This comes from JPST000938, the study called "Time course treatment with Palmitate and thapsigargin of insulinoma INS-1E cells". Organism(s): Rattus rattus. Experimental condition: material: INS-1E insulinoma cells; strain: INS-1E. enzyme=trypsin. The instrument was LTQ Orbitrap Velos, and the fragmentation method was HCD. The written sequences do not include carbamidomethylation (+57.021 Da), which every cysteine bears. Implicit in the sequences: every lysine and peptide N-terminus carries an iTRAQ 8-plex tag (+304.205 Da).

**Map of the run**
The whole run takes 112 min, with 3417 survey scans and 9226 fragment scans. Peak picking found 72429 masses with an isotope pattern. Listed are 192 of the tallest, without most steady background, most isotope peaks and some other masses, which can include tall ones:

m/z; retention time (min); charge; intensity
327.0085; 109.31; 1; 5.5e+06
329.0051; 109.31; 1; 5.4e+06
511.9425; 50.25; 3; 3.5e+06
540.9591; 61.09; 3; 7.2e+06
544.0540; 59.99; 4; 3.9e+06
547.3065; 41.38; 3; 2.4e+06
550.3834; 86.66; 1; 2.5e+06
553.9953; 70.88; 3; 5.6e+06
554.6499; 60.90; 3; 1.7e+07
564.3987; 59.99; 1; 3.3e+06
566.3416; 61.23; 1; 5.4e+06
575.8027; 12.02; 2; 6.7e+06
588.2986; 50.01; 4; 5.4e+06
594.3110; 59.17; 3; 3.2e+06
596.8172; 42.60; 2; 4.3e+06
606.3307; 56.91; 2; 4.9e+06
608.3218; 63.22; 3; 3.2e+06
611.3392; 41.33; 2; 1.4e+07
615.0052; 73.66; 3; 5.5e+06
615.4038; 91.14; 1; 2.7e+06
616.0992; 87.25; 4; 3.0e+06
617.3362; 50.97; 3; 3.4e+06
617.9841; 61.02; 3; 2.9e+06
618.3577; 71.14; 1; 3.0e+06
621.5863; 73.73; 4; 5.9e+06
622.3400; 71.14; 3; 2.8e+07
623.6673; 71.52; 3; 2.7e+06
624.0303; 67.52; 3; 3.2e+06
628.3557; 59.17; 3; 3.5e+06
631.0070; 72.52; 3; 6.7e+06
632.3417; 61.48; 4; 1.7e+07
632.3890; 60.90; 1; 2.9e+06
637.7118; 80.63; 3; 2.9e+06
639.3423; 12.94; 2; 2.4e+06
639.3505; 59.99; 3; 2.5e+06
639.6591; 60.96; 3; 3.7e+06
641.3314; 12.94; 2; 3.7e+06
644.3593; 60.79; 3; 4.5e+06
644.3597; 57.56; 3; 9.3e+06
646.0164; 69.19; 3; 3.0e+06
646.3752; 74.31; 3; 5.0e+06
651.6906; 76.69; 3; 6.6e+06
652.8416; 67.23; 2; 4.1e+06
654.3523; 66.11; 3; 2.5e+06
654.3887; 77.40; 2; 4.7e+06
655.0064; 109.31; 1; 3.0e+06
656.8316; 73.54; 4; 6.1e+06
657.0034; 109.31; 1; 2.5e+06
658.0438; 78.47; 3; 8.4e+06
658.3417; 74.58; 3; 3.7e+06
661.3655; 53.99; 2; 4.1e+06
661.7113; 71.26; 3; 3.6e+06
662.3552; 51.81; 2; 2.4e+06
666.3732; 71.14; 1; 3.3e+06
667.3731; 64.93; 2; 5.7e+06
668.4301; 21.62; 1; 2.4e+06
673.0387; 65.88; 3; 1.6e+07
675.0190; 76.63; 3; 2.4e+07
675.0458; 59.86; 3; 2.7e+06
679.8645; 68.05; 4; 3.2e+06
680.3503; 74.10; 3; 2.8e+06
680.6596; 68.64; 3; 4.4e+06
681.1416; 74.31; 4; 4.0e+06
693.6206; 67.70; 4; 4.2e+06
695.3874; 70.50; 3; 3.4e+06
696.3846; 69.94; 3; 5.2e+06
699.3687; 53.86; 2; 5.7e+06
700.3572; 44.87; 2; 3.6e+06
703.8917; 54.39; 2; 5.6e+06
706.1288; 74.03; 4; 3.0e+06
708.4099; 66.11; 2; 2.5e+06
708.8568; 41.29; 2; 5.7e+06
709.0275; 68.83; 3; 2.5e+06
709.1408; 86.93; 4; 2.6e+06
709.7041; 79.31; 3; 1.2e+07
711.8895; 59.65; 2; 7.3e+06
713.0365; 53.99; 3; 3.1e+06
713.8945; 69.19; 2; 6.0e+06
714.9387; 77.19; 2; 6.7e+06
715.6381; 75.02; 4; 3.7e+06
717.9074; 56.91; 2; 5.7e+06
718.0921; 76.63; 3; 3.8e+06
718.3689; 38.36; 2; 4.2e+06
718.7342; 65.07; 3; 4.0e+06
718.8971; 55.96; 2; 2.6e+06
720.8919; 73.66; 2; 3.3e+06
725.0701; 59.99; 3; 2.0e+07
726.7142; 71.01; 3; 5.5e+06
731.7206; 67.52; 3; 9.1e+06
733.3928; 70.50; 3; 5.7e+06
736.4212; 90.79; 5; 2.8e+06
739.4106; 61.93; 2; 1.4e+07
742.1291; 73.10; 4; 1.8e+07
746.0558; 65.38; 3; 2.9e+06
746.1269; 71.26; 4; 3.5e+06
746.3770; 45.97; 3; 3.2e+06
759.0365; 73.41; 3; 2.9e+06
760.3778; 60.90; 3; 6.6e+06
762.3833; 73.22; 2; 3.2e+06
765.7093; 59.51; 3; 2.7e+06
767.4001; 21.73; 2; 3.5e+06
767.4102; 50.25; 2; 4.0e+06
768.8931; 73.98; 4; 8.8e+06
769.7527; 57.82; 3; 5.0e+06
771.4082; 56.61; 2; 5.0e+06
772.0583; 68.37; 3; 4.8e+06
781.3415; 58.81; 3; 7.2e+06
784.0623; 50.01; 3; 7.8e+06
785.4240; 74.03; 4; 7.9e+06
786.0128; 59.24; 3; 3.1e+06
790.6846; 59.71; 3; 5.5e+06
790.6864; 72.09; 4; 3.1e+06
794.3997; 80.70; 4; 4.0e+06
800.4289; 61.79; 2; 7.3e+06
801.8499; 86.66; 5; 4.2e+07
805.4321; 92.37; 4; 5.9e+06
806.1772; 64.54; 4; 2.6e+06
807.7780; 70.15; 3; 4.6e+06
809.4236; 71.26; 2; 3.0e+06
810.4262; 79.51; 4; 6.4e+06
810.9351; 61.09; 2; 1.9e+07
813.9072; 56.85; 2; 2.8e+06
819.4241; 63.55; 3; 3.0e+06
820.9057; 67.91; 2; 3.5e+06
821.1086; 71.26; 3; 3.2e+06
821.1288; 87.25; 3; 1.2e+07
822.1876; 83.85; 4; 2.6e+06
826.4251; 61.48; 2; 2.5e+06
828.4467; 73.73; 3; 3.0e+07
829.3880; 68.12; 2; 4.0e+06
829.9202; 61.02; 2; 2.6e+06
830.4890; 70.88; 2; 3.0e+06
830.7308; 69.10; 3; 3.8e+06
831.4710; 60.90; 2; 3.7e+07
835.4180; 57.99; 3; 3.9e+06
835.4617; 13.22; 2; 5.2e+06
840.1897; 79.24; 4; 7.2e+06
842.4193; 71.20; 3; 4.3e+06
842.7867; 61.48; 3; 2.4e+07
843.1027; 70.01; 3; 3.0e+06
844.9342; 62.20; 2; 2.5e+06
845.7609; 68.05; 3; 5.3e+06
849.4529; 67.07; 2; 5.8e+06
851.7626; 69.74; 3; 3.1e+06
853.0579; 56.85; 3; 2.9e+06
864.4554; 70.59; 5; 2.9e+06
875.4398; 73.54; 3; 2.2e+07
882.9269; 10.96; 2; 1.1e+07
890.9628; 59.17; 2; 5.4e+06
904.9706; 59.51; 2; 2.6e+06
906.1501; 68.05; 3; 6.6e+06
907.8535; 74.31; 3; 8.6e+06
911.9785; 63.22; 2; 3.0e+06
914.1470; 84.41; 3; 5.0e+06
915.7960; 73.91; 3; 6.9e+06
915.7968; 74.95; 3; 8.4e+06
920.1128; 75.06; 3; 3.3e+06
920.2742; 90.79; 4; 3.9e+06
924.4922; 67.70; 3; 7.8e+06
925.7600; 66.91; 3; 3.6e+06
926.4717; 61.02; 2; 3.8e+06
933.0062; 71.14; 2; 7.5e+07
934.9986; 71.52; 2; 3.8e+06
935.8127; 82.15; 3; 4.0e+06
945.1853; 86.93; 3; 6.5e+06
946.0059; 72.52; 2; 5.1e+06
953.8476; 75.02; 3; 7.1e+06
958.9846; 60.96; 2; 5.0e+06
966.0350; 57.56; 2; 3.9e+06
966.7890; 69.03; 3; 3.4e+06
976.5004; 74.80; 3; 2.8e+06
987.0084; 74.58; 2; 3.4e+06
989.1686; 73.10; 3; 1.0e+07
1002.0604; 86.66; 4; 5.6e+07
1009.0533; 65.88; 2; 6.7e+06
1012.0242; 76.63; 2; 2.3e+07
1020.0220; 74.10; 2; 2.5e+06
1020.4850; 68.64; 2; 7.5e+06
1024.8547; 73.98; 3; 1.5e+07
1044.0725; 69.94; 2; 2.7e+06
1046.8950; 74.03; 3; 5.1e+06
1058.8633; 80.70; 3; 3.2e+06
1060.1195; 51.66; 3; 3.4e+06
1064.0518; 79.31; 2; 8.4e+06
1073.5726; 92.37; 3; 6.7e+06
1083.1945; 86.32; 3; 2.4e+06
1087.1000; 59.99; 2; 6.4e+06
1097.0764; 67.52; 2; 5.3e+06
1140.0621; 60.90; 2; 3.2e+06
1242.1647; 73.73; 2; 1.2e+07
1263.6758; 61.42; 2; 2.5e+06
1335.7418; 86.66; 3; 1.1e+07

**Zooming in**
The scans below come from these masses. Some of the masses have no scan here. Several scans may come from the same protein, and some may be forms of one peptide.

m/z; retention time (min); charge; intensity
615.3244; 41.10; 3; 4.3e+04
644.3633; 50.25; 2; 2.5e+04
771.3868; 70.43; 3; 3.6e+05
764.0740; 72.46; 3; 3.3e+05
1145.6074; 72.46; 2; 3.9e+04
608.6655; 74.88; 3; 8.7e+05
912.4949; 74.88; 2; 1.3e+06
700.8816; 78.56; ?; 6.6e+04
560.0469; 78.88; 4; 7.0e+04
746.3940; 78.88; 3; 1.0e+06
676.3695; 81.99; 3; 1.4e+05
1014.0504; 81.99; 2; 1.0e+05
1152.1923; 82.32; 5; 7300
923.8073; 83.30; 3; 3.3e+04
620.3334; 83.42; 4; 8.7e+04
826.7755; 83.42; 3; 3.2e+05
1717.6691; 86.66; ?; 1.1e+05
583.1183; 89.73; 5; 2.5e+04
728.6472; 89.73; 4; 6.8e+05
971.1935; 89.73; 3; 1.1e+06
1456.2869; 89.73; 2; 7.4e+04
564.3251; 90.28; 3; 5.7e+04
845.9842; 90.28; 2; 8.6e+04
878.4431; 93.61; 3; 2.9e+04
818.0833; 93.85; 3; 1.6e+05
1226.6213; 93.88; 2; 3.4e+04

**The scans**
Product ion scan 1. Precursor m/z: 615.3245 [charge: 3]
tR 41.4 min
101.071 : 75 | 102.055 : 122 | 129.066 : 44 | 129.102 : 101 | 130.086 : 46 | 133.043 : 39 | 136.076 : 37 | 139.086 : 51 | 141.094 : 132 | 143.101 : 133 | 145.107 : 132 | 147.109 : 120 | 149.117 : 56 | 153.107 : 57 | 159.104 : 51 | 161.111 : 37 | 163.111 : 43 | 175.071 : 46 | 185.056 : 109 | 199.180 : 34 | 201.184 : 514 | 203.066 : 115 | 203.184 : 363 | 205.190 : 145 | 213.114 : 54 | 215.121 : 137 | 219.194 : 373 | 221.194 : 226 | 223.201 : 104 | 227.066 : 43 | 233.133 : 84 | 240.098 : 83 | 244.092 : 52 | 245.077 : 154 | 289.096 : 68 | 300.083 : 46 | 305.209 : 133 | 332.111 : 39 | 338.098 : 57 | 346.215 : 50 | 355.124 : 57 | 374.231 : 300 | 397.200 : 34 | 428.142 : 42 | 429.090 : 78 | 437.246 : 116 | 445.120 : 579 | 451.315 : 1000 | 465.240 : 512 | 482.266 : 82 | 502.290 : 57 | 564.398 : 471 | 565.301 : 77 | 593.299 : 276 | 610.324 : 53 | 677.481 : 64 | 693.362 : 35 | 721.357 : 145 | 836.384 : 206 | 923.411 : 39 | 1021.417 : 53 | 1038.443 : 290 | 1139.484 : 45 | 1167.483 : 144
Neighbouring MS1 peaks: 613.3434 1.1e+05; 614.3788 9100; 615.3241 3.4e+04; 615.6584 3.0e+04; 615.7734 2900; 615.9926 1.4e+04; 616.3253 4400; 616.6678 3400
Putative peptide: CQQDSDELLK
Reliability: very strong, 99%
Source protein: Ubiquitin-like modifier activating enzyme 6 (Uba6, A0ABK0LTY5, Rattus norvegicus)
Fragment ions:
451.315 → y1+
564.398 → y2+
677.481 → y3+
465.240 → b1+
593.299 → b2+
721.357 → b3+
836.384 → b4+
923.411 → b5+
1038.443 → b6+
1167.483 → b7+
1021.417 → b6-NH3+
437.246 → a1+
565.301 → a2+
693.362 → a3+
1139.484 → a7+
332.111 → internal-SDE
101.071 → imm. Q
102.055 → imm. E
133.043 → imm. C(cam)
305.209 → intact tag

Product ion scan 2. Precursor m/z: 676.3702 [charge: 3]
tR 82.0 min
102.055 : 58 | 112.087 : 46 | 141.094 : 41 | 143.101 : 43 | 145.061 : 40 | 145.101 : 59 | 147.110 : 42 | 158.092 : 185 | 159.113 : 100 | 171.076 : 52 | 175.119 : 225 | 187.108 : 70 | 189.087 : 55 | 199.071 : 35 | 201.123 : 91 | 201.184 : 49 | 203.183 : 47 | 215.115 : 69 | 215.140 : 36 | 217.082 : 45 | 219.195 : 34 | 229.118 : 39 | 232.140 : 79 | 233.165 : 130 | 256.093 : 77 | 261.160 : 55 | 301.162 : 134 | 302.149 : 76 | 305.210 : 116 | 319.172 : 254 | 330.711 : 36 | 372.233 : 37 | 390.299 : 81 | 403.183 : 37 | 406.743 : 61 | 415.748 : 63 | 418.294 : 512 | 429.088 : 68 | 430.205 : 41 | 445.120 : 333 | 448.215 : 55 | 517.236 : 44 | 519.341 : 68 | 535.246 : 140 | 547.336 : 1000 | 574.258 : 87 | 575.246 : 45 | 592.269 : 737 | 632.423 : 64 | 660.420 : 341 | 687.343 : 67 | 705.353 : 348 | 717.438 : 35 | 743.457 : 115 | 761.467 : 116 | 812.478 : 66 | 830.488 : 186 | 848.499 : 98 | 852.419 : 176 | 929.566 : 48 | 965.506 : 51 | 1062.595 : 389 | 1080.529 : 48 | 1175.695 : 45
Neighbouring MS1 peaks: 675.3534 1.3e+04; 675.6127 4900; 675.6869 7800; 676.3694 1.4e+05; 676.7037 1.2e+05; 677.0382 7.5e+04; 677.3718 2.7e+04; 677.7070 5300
Putative peptide: IEITSVDLFLGSESGR
Reliability: very strong, 99%
Source protein: Trafficking protein particle complex subunit 11 (Trappc11, D3ZHI8, Rattus norvegicus)
Fragment ions:
175.119 → y1+
232.140 → y2+
319.172 → y3+
448.215 → y4+
535.246 → y5+
592.269 → y6+
705.353 → y7+
852.419 → y8+
965.506 → y9+
1080.529 → y10+
418.294 → b1+
547.336 → b2+
660.420 → b3+
761.467 → b4+
848.499 → b5+
1062.595 → b7+
1175.695 → b8+
158.092 → y1-NH3+
215.115 → y2-NH3+
301.162 → y3-H2O+
302.149 → y3-NH3+
430.205 → y4-H2O+
517.236 → y5-H2O+
574.258 → y6-H2O+
575.246 → y6-NH3+
687.343 → y7-H2O+
743.457 → b4-H2O+
830.488 → b5-H2O+
929.566 → b6-H2O+
390.299 → a1+
519.341 → a2+
632.423 → a3+
145.061 → internal-GS
159.113 → internal-SV-CO
171.076 → internal-TS-H2O
187.108 → internal-SV
189.087 → internal-TS
199.071 → internal-SE-H2O
201.123 → internal-DL-CO
215.140 → internal-IT
217.082 → internal-SE
229.118 → internal-DL
233.165 → internal-LF-CO
261.160 → internal-LF
403.183 → internal-TSVD
102.055 → imm. E
112.087 → imm. R-NH3
305.210 → intact tag

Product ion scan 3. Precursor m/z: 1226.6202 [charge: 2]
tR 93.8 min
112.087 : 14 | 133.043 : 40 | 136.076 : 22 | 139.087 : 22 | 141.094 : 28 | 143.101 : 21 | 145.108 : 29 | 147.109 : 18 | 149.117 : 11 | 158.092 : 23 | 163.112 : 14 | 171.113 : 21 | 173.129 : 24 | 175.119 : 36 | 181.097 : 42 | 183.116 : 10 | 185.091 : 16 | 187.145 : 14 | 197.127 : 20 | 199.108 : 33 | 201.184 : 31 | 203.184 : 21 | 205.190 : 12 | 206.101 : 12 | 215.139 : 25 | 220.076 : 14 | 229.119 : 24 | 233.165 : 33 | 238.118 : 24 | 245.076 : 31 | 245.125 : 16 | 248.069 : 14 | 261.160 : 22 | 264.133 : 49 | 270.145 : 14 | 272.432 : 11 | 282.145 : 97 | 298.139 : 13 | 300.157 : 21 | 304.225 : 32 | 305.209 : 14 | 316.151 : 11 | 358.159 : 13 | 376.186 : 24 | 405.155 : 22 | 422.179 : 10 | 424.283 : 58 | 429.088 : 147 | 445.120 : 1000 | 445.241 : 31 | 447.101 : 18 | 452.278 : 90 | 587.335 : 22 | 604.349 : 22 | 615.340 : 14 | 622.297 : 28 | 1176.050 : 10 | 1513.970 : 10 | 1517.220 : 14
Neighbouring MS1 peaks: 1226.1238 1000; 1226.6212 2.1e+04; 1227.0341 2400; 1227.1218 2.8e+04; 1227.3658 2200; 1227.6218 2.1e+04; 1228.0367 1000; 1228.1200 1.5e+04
Putative peptide: FYAPTTIFIDEIDSICSR
Reliability: strong, 90%
Source protein: Katanin p60 ATPase-containing subunit A-like 1 (Katnal1, Q5XIK7, Rattus norvegicus)
Fragment ions:
175.119 → y1+
422.179 → y3+
622.297 → y5+
452.278 → b1+
615.340 → b2+
158.092 → y1-NH3+
245.125 → y2-NH3+
405.155 → y3-NH3+
424.283 → a1+
112.087 → imm. R-NH3
133.043 → imm. C(cam)
136.076 → imm. Y
305.209 → intact tag

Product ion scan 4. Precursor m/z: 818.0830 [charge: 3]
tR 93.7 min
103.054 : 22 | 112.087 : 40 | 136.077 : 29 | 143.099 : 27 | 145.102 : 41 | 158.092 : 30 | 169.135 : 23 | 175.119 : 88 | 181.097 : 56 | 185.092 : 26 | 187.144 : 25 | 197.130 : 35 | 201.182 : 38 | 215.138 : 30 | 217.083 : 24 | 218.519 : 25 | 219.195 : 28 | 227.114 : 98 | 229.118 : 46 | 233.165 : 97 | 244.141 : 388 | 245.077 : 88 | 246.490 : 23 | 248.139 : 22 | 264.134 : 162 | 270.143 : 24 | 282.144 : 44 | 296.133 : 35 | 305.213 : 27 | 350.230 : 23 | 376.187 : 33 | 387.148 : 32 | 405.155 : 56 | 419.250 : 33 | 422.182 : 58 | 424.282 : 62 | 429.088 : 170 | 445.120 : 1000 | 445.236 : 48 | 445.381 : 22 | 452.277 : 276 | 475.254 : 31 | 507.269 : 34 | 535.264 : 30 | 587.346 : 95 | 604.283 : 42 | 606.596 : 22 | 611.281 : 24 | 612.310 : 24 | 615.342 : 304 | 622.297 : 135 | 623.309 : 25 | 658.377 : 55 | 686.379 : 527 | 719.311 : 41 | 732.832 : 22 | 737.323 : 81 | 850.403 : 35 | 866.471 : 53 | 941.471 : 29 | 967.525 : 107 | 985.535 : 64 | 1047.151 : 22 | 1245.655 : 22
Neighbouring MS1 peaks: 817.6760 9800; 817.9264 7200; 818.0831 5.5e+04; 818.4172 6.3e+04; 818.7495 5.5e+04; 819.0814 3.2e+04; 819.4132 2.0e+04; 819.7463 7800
Same neutral mass as scan 3, in a different charge state and at about the same time. Shared peaks include scan 3's b1+, b2+, y1+, y3+ and y5+.
Putative peptide: FYAPTTIFIDEIDSICSR
Reliability: very strong, 99%
Source protein: Katanin p60 ATPase-containing subunit A-like 1 (Katnal1, Q5XIK7, Rattus norvegicus)
Fragment ions:
175.119 → y1+
422.182 → y3+
535.264 → y4+
622.297 → y5+
737.323 → y6+
850.403 → y7+
604.283 → y10++
452.277 → b1+
615.342 → b2+
686.379 → b3+
985.535 → b6+
158.092 → y1-NH3+
244.141 → y2-H2O+
405.155 → y3-NH3+
719.311 → y6-H2O+
866.471 → b5-H2O+
967.525 → b6-H2O+
424.282 → a1+
587.346 → a2+
658.377 → a3+
187.144 → internal-TI-CO
197.130 → internal-TI-H2O
215.138 → internal-TI
217.083 → internal-DE-CO
229.118 → internal-ID
245.077 → internal-DE
270.143 → internal-APT
376.187 → internal-FID
112.087 → imm. R-NH3
136.077 → imm. Y
305.213 → intact tag
623.309 → y5+ 13C

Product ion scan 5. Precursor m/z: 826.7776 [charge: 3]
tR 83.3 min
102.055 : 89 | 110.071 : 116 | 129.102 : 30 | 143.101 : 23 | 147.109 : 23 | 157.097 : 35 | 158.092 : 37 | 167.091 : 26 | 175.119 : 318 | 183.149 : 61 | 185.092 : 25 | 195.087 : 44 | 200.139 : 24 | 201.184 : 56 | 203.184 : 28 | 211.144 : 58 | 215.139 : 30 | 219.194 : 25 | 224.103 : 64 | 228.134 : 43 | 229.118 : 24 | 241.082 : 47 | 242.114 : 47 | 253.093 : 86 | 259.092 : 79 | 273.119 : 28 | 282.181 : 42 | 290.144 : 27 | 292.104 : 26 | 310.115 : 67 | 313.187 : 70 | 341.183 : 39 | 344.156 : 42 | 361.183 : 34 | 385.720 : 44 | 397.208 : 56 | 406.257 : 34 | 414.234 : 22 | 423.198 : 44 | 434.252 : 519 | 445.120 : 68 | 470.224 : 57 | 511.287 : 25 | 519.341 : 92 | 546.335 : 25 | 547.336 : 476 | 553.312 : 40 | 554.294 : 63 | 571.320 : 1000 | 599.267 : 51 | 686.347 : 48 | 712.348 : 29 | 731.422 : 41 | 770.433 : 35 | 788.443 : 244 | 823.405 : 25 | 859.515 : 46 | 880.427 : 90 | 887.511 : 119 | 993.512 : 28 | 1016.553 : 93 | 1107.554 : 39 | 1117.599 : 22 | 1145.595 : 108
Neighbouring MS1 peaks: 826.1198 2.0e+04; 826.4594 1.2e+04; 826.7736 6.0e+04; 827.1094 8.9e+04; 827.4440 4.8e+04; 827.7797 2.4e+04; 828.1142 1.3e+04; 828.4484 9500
Putative peptide: ELPSGVEELLNLGHDPLADR
Reliability: very strong, 99%
Source protein: Major vault protein (Mvp, Q62667, Rattus norvegicus)
Fragment ions:
175.119 → y1+
290.144 → y2+
361.183 → y3+
571.320 → y5+
686.347 → y6+
823.405 → y7+
880.427 → y8+
993.512 → y9+
1107.554 → y10+
434.252 → b1+
547.336 → b2+
731.422 → b4+
788.443 → b5+
887.511 → b6+
1016.553 → b7+
1145.595 → b8+
158.092 → y1-NH3+
273.119 → y2-NH3+
344.156 → y3-NH3+
553.312 → y5-H2O+
770.433 → b5-H2O+
406.257 → a1+
519.341 → a2+
859.515 → a6+
1117.599 → a8+
129.102 → internal-GV-CO
157.097 → internal-GV
167.091 → internal-GH-CO
183.149 → internal-LP-CO
185.092 → internal-PS
195.087 → internal-GH
200.139 → internal-LN-CO
211.144 → internal-LP
224.103 → internal-PSG-H2O
228.134 → internal-LN
229.118 → internal-VE
241.082 → internal-EE-H2O
242.114 → internal-PSG
253.093 → internal-HD
259.092 → internal-EE
282.181 → internal-PLA
310.115 → internal-GHD
341.183 → internal-PSGV
397.208 → internal-DPLA
423.198 → internal-LGHD
470.224 → internal-PSGVE
599.267 → internal-PSGVEE
102.055 → imm. E
110.071 → imm. H

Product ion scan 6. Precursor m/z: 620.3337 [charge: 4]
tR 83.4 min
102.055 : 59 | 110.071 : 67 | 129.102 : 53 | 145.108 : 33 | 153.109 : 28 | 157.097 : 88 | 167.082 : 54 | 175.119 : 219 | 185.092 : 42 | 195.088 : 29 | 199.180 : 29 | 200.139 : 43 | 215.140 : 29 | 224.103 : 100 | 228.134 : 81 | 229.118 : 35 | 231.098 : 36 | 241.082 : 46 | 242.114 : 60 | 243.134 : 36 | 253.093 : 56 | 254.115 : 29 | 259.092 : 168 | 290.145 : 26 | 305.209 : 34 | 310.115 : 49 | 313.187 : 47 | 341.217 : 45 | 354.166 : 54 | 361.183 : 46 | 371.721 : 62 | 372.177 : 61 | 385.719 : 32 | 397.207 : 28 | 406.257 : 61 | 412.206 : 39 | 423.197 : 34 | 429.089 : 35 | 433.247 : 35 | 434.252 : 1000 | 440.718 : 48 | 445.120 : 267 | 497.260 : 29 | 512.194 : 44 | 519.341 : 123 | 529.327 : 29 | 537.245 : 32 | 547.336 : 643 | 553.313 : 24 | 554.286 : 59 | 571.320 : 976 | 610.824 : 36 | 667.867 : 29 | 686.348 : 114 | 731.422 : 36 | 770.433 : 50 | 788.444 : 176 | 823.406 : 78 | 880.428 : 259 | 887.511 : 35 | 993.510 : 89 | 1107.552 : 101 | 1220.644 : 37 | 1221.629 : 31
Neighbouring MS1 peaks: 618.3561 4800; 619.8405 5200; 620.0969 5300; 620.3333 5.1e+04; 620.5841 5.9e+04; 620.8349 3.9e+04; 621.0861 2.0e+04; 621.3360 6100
Same neutral mass as scan 5, at another charge and at about the same time. The peaks in common include scan 5's y2+, y3+, y5+, y6+, y7+, y8+, y9+ and y10+.
Putative peptide: ELPSGVEELLNLGHDPLADR
Reliability: very strong, 99%
Source protein: Major vault protein (Mvp, Q62667, Rattus norvegicus)
Fragment ions:
175.119 → y1+
290.145 → y2+
361.183 → y3+
571.320 → y5+
686.348 → y6+
823.406 → y7+
412.206 → y7++
880.428 → y8+
440.718 → y8++
993.510 → y9+
497.260 → y9++
1107.552 → y10+
554.286 → y10++
1220.644 → y11+
610.824 → y11++
434.252 → b1+
547.336 → b2+
731.422 → b4+
788.444 → b5+
887.511 → b6+
553.313 → y5-H2O+
529.327 → b2-H2O+
770.433 → b5-H2O+
406.257 → a1+
519.341 → a2+
129.102 → internal-GV-CO
157.097 → internal-GV
167.082 → internal-PS-H2O
185.092 → internal-PS
195.088 → internal-GH
200.139 → internal-LN-CO
215.140 → internal-EL-CO
224.103 → internal-PSG-H2O
228.134 → internal-LN
229.118 → internal-VE
231.098 → internal-EE-CO
241.082 → internal-EE-H2O
242.114 → internal-PSG
243.134 → internal-EL
253.093 → internal-HD
259.092 → internal-EE
310.115 → internal-GHD
341.217 → internal-LLN
354.166 → internal-EEL-H2O
372.177 → internal-EEL
397.207 → internal-DPLA
423.197 → internal-LGHD
102.055 → imm. E
110.071 → imm. H
305.209 → intact tag
1221.629 → y11+ 13C

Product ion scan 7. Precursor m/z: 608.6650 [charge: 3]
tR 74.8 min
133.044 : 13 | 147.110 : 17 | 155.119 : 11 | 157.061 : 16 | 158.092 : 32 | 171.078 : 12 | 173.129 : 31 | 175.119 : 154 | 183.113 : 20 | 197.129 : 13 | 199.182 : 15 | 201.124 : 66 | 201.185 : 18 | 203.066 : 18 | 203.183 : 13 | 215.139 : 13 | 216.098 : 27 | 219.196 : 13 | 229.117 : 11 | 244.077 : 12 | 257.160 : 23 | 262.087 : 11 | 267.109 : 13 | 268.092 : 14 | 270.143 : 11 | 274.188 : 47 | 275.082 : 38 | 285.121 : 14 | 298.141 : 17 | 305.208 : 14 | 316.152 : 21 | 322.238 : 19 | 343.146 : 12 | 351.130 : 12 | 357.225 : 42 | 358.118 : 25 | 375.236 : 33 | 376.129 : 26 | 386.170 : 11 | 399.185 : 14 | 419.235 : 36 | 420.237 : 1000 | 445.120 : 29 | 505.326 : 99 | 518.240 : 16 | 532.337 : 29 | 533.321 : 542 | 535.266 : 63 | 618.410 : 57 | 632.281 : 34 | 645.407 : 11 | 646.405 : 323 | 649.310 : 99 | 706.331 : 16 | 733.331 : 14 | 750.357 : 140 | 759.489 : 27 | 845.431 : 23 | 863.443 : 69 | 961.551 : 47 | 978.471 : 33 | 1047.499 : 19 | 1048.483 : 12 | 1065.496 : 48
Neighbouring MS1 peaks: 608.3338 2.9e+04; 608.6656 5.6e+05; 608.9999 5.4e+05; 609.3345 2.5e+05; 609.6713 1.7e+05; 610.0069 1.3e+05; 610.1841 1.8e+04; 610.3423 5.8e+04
Putative peptide: DILLSDLTNCTVR
Reliability: very strong, 99%
Source protein: Tubulin-specific chaperone C (Tbcc, M0R7S2, Rattus norvegicus)
Fragment ions:
175.119 → y1+
274.188 → y2+
375.236 → y3+
535.266 → y4+
649.310 → y5+
750.357 → y6+
863.443 → y7+
978.471 → y8+
1065.496 → y9+
420.237 → b1+
533.321 → b2+
646.405 → b3+
759.489 → b4+
961.551 → b6+
158.092 → y1-NH3+
257.160 → y2-NH3+
357.225 → y3-H2O+
518.240 → y4-NH3+
632.281 → y5-NH3+
316.152 → y5-H2O++
733.331 → y6-NH3+
845.431 → y7-H2O+
1047.499 → y9-H2O+
1048.483 → y9-NH3+
505.326 → a2+
618.410 → a3+
173.129 → internal-LS-CO
183.113 → internal-LS-H2O
197.129 → internal-LT-H2O
201.124 → internal-LS
203.066 → internal-SD
215.139 → internal-LT
216.098 → internal-TN
229.117 → internal-DL
244.077 → internal-CT-H2O
262.087 → internal-CT
275.082 → internal-NC
358.118 → internal-TNC-H2O
376.129 → internal-TNC
133.044 → imm. C(cam)
305.208 → intact tag

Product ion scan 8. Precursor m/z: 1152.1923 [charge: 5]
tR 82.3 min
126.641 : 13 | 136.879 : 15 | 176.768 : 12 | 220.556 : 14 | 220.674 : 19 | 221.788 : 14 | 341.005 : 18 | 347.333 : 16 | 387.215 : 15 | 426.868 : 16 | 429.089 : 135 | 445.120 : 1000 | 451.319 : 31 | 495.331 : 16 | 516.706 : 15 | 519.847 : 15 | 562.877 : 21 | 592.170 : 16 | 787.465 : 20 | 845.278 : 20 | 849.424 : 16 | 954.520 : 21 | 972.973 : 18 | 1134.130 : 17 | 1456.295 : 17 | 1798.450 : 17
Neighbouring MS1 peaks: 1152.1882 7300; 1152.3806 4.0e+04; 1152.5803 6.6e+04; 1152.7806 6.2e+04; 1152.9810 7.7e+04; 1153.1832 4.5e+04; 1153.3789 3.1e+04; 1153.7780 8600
Putative peptide: none found

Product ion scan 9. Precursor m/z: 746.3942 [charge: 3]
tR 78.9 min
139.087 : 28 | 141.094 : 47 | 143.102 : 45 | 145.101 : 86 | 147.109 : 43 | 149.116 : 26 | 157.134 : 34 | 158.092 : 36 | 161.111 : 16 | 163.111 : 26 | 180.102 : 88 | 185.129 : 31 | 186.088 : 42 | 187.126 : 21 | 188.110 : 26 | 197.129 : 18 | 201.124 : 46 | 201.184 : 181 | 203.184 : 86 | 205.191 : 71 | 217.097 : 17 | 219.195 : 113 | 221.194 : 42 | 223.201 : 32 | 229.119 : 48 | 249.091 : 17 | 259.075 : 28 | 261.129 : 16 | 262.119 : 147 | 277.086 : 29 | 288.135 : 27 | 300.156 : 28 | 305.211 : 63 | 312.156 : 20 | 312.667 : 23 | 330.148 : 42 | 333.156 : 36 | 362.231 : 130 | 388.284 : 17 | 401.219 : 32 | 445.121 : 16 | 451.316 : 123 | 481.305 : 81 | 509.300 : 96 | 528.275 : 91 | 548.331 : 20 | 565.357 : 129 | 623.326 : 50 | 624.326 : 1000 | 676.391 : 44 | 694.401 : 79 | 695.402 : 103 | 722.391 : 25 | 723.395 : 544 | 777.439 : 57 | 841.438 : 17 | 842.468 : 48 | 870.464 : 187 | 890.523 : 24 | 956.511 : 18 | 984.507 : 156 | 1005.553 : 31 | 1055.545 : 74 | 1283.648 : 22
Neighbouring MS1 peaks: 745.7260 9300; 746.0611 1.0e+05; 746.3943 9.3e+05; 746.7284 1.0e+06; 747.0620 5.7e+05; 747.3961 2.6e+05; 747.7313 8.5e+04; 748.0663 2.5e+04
Putative peptide: GFDVFNALDLM[+15.9949]ENK
Reliability: very strong, 99%
Source protein: Glycylpeptide N-tetradecanoyltransferase 1 (Nmt1, Q8K1Q0, Rattus norvegicus)
Fragment ions:
451.316 → y1+
565.357 → y2+
694.401 → y3+
841.438 → y4+
362.231 → b1+
509.300 → b2+
624.326 → b3+
723.395 → b4+
870.464 → b5+
984.507 → b6+
1055.545 → b7+
1283.648 → b9+
548.331 → y2-NH3+
676.391 → y3-H2O+
777.439 → y4-CH4SO+
890.523 → y5-CH4SO+
1005.553 → y6-CH4SO+
481.305 → a2+
695.402 → a4+
842.468 → a5+
956.511 → a6+
157.134 → internal-AL-CO
158.092 → internal-NA-CO
185.129 → internal-AL
186.088 → internal-NA
201.124 → internal-LD-CO
229.119 → internal-LD
249.091 → internal-M[+15.9949]E-CO
259.075 → internal-M[+15.9949]E-H2O
261.129 → internal-LM[+15.9949]
262.119 → internal-FN
277.086 → internal-M[+15.9949]E
300.156 → internal-ALD
333.156 → internal-FNA
305.211 → intact tag

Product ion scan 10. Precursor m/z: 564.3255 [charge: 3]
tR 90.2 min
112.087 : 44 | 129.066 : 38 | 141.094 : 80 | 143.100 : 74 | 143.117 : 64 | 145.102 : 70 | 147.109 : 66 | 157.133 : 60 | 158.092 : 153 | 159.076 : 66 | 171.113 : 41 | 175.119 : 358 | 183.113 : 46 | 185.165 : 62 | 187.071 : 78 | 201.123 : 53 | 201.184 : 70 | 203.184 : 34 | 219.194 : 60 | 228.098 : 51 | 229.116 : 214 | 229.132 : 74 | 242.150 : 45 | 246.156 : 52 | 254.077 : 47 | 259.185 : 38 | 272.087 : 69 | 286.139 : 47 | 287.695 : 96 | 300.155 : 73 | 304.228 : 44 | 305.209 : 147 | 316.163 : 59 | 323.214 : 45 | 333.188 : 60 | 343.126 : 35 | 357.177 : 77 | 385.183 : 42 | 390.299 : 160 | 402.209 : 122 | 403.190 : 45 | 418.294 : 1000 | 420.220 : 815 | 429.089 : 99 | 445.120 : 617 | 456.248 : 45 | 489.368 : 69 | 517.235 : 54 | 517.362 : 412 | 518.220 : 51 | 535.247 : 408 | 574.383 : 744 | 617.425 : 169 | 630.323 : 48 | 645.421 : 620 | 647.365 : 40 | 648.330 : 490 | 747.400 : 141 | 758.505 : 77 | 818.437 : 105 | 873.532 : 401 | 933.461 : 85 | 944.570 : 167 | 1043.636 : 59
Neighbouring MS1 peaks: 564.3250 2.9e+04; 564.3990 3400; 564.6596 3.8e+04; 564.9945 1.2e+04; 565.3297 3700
Putative peptide: LVGALDAVLDSSAR
Reliability: very strong, 99%
Source protein: TBC1 domain family, member 8 (Tbc1d8, F1LWZ7, Rattus norvegicus)
Fragment ions:
175.119 → y1+
246.156 → y2+
333.188 → y3+
420.220 → y4+
535.247 → y5+
648.330 → y6+
747.400 → y7+
818.437 → y8+
933.461 → y9+
418.294 → b1+
517.362 → b2+
574.383 → b3+
645.421 → b4+
758.505 → b5+
873.532 → b6+
944.570 → b7+
1043.636 → b8+
158.092 → y1-NH3+
229.132 → y2-NH3+
316.163 → y3-NH3+
402.209 → y4-H2O+
403.190 → y4-NH3+
517.235 → y5-H2O+
518.220 → y5-NH3+
630.323 → y6-H2O+
390.299 → a1+
489.368 → a2+
617.425 → a4+
129.066 → internal-GA
143.117 → internal-AV-CO
159.076 → internal-SA
171.113 → internal-AV
187.071 → internal-DA
201.123 → internal-LD-CO
229.116 → internal-LD
242.150 → internal-GAL
286.139 → internal-DAV
300.155 → internal-ALD
357.177 → internal-GALD
112.087 → imm. R-NH3
305.209 → intact tag

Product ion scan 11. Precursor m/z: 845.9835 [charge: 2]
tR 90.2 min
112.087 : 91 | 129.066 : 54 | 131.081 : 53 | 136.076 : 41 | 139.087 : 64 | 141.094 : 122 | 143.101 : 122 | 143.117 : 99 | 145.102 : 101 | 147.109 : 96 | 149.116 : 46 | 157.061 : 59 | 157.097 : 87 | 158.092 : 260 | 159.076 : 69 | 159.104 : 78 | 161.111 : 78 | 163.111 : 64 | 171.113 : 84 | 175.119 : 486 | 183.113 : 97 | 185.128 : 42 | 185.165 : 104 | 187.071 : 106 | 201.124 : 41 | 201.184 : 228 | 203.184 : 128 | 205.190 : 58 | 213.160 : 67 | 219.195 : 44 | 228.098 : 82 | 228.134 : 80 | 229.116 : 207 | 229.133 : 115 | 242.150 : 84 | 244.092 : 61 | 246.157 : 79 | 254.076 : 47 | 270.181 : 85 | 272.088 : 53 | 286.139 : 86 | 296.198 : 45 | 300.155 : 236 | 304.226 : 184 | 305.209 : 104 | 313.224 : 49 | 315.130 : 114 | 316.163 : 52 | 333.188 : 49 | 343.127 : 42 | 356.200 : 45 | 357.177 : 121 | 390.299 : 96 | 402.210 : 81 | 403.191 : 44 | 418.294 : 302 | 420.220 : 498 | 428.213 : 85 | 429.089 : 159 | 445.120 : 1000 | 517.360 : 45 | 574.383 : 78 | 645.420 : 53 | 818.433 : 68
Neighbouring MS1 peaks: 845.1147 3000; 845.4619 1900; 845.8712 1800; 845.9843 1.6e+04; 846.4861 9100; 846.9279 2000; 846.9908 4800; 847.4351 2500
The same neutral mass as scan 10, at another charge and at about the same time. The peaks in common include that scan's b2+, b3+, b4+, y1+, y2+, y3+, y4+ and y8+.
Putative peptide: LVGALDAVLDSSAR
Reliability: very strong, 99%
Source protein: TBC1 domain family, member 8 (Tbc1d8, F1LWZ7, Rattus norvegicus)
Fragment ions:
175.119 → y1+
246.157 → y2+
333.188 → y3+
420.220 → y4+
818.433 → y8+
418.294 → b1+
517.360 → b2+
574.383 → b3+
645.420 → b4+
158.092 → y1-NH3+
229.133 → y2-NH3+
316.163 → y3-NH3+
402.210 → y4-H2O+
403.191 → y4-NH3+
390.299 → a1+
228.134 → internal-VGA
242.150 → internal-GAL
286.139 → internal-DAV
300.155 → internal-ALD
357.177 → internal-GALD
112.087 → imm. R-NH3
305.209 → intact tag

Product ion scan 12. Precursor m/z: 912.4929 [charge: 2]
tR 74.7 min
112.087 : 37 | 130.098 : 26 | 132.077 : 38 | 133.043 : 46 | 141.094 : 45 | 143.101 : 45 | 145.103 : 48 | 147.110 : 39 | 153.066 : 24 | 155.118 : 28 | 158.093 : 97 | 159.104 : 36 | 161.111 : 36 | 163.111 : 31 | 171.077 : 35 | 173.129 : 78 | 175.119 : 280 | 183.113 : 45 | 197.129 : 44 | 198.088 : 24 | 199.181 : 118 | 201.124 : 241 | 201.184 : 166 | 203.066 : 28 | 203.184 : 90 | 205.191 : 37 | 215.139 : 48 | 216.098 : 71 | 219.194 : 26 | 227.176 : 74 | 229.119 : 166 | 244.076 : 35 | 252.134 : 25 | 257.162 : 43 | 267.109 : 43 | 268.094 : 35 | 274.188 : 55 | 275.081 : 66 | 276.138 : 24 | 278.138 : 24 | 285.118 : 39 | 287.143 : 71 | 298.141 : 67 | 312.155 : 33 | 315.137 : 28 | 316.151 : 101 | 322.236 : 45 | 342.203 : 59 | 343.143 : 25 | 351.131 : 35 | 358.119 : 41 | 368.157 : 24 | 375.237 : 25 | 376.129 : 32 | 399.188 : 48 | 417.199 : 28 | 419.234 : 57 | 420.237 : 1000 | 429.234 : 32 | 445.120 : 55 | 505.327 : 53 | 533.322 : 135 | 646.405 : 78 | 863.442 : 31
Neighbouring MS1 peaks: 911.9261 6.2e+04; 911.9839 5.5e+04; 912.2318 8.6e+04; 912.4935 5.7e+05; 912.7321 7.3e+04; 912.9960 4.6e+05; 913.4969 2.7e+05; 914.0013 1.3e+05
The same neutral mass as scan 7, in a different charge state and at about the same time. The peaks in common include that scan's b1+, b2+, b3+, y1+, y2+, y3+ and y7+.
Putative peptide: DILLSDLTNCTVR
Reliability: very strong, 99%
Source protein: Tubulin-specific chaperone C (Tbcc, M0R7S2, Rattus norvegicus)
Fragment ions:
175.119 → y1+
274.188 → y2+
375.237 → y3+
863.442 → y7+
420.237 → b1+
533.322 → b2+
646.405 → b3+
158.093 → y1-NH3+
257.162 → y2-NH3+
505.327 → a2+
298.141 → internal-LSD-H2O
316.151 → internal-LSD
358.119 → internal-TNC-H2O
376.129 → internal-TNC
417.199 → internal-SDLT
429.234 → internal-LLSD
112.087 → imm. R-NH3
133.043 → imm. C(cam)

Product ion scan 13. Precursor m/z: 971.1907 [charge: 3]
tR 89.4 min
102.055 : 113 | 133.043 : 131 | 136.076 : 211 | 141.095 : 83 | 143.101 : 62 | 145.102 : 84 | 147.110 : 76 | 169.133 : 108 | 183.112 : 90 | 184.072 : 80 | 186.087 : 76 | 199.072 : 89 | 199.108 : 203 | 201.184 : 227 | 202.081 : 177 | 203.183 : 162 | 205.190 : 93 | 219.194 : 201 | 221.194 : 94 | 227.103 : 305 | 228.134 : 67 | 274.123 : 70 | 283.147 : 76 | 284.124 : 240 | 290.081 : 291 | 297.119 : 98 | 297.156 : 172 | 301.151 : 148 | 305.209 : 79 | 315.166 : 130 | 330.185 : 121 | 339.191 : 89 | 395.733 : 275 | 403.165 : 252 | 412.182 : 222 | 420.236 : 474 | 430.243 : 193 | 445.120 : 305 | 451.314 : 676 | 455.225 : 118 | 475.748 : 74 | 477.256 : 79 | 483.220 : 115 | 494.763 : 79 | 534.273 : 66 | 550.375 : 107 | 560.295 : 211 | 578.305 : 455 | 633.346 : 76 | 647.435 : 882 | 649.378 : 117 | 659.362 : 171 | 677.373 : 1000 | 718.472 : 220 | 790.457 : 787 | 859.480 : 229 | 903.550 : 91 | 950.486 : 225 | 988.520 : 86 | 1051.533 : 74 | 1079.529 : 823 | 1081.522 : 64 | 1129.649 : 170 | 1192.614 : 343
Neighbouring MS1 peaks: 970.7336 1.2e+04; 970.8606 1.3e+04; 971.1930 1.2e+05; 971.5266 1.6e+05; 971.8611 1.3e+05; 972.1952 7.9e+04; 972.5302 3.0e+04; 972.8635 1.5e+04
Putative peptide: DGTVLCELINSLYPEGQAPVK
Reliability: very strong, 99%
Source protein: Transgelin-2 (Tagln2, Q5XFX0, Rattus norvegicus)
Fragment ions:
451.314 → y1+
647.435 → y3+
718.472 → y4+
903.550 → y6+
1129.649 → y8+
420.236 → b1+
477.256 → b2+
578.305 → b3+
677.373 → b4+
790.457 → b5+
950.486 → b6+
1079.529 → b7+
1192.614 → b8+
560.295 → b3-H2O+
659.362 → b4-H2O+
649.378 → a4+
1051.533 → a7+
184.072 → internal-NS-H2O
186.087 → internal-GQ
199.108 → internal-PE-CO
202.081 → internal-NS
227.103 → internal-PE
228.134 → internal-IN
274.123 → internal-LC
284.124 → internal-PEG
290.081 → internal-CE
297.156 → internal-QAP
315.166 → internal-INS
403.165 → internal-LCE
412.182 → internal-PEGQ
483.220 → internal-PEGQA
102.055 → imm. E
133.043 → imm. C(cam)
136.076 → imm. Y
305.209 → intact tag

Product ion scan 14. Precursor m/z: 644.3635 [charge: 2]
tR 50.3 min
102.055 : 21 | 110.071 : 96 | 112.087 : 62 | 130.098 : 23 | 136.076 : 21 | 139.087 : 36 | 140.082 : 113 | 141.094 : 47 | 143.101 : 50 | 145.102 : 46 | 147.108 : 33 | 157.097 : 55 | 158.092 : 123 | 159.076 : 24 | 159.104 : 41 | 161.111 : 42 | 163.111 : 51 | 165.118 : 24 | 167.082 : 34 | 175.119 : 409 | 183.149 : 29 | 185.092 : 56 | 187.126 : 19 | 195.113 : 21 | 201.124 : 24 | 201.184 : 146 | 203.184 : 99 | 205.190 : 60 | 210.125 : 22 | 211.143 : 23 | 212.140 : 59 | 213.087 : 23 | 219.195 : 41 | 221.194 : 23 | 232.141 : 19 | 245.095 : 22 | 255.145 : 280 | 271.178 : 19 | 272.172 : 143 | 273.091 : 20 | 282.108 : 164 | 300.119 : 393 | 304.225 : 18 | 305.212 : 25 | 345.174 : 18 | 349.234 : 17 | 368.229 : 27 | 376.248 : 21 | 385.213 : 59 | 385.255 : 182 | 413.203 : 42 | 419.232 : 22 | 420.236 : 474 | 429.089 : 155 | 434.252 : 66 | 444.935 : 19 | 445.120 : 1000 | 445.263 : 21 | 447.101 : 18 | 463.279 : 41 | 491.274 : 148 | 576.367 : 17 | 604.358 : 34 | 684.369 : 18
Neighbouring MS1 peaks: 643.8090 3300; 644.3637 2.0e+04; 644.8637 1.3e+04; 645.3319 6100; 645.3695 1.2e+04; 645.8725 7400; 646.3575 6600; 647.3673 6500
Putative peptide: DALPSDLPR
Reliability: very strong, 99%
Source protein: Nuclear receptor coactivator 7 (Ncoa7, F1LWN1, Rattus norvegicus)
Fragment ions:
175.119 → y1+
272.172 → y2+
385.255 → y3+
684.369 → y6+
420.236 → b1+
491.274 → b2+
604.358 → b3+
158.092 → y1-NH3+
255.145 → y2-NH3+
368.229 → y3-NH3+
463.279 → a2+
576.367 → a3+
282.108 → internal-PSD-H2O
300.119 → internal-PSD
413.203 → internal-LPSD
112.087 → imm. R-NH3
305.212 → intact tag

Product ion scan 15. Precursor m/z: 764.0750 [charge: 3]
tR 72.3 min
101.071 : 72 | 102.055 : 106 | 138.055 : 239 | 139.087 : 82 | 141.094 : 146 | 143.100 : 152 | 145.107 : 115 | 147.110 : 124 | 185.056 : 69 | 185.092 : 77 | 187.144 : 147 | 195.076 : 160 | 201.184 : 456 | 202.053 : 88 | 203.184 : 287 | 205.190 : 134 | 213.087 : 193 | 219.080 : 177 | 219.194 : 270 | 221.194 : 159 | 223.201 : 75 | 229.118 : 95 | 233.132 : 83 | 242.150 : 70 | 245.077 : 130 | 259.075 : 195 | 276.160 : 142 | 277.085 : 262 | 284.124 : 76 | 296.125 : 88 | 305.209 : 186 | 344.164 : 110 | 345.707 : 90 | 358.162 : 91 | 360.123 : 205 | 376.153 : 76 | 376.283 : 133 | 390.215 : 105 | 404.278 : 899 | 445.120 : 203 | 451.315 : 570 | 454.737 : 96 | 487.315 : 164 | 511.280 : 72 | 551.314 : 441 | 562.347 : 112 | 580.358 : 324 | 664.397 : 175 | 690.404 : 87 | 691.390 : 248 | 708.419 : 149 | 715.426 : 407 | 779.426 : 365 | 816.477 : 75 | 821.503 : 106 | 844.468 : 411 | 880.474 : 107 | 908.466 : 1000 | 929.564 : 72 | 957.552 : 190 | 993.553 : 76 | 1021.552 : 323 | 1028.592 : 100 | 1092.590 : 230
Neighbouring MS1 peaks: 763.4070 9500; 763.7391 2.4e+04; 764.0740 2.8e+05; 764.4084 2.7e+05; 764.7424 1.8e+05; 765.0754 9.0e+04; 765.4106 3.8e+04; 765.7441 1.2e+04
Putative peptide: VM[+15.9949]LDELAM[+15.9949]ETLQEK
Reliability: very strong, 99%
Source protein: GRIP1-associated protein 1 (Gripap1, Q9JHZ4, Rattus norvegicus)
Fragment ions:
451.315 → y1+
580.358 → y2+
708.419 → y3+
821.503 → y4+
404.278 → b1+
551.314 → b2+
664.397 → b3+
779.426 → b4+
908.466 → b5+
1021.552 → b6+
1092.590 → b7+
562.347 → y2-H2O+
690.404 → y3-H2O+
691.390 → y3-NH3+
345.707 → y3-H2O++
487.315 → b2-CH4SO+
715.426 → b4-CH4SO+
844.468 → b5-CH4SO+
957.552 → b6-CH4SO+
1028.592 → b7-CH4SO+
376.283 → a1+
880.474 → a5+
993.553 → a6+
219.080 → internal-AM[+15.9949]
229.118 → internal-LD
242.150 → internal-LQ
245.077 → internal-DE
259.075 → internal-M[+15.9949]E-H2O
277.085 → internal-M[+15.9949]E
358.162 → internal-LDE
376.153 → internal-M[+15.9949]LD
101.071 → imm. Q
102.055 → imm. E
305.209 → intact tag

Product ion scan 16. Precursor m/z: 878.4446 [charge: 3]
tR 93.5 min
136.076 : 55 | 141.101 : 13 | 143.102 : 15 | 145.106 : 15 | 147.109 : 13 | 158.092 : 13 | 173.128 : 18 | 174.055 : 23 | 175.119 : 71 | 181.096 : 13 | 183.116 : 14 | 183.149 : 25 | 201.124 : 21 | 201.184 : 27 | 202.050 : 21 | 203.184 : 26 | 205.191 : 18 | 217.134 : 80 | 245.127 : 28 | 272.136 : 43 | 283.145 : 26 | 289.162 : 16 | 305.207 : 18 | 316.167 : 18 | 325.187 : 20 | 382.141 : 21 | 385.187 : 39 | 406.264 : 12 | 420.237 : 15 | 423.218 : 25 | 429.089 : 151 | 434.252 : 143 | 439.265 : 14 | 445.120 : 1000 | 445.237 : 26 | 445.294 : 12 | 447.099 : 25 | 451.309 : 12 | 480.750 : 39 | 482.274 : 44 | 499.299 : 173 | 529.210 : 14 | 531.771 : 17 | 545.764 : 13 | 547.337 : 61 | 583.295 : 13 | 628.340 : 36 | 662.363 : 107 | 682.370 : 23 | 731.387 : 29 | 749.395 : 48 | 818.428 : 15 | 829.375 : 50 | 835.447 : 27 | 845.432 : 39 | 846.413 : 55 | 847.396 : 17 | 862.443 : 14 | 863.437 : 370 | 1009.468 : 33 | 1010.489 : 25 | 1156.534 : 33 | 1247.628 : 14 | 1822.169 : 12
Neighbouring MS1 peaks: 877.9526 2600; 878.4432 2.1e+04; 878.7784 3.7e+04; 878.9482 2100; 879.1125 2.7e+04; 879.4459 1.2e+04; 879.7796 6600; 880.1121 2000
Putative peptide: no reliable match

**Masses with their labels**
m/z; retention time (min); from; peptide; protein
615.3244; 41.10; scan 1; CQQDSDELLK; Uba6
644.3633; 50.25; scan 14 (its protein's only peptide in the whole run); DALPSDLPR; Ncoa7 (rests on one peptide)
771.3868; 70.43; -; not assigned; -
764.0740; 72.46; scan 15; VM[+15.9949]LDELAM[+15.9949]ETLQEK; Gripap1
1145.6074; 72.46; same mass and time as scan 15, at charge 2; VM[+15.9949]LDELAM[+15.9949]ETLQEK; Gripap1
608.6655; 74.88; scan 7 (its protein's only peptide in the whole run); DILLSDLTNCTVR; Tbcc (rests on one peptide)
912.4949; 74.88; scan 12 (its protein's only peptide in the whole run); DILLSDLTNCTVR; Tbcc (rests on one peptide)
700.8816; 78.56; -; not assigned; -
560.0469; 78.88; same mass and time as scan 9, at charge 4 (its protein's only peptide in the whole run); GFDVFNALDLM[+15.9949]ENK; Nmt1 (rests on one peptide)
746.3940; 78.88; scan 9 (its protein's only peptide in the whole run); GFDVFNALDLM[+15.9949]ENK; Nmt1 (rests on one peptide)
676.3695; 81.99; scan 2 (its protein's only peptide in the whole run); IEITSVDLFLGSESGR; Trappc11 (rests on one peptide)
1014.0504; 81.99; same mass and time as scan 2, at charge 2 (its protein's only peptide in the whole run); IEITSVDLFLGSESGR; Trappc11 (rests on one peptide)
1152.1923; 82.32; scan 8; not assigned; -
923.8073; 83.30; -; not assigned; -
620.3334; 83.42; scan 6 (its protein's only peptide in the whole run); ELPSGVEELLNLGHDPLADR; Mvp (rests on one peptide)
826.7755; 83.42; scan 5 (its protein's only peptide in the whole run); ELPSGVEELLNLGHDPLADR; Mvp (rests on one peptide)
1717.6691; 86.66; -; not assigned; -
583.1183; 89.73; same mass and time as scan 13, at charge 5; DGTVLCELINSLYPEGQAPVK; Tagln2
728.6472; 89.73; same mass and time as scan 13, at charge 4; DGTVLCELINSLYPEGQAPVK; Tagln2
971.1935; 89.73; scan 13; DGTVLCELINSLYPEGQAPVK; Tagln2
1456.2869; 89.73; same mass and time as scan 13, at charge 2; DGTVLCELINSLYPEGQAPVK; Tagln2
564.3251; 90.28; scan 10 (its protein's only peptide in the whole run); LVGALDAVLDSSAR; Tbc1d8 (rests on one peptide)
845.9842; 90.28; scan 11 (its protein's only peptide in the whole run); LVGALDAVLDSSAR; Tbc1d8 (rests on one peptide)
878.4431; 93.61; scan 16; not assigned; -
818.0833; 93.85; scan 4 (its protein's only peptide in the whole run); FYAPTTIFIDEIDSICSR; Katnal1 (rests on one peptide)
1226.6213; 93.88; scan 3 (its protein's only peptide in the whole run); FYAPTTIFIDEIDSICSR; Katnal1 (rests on one peptide)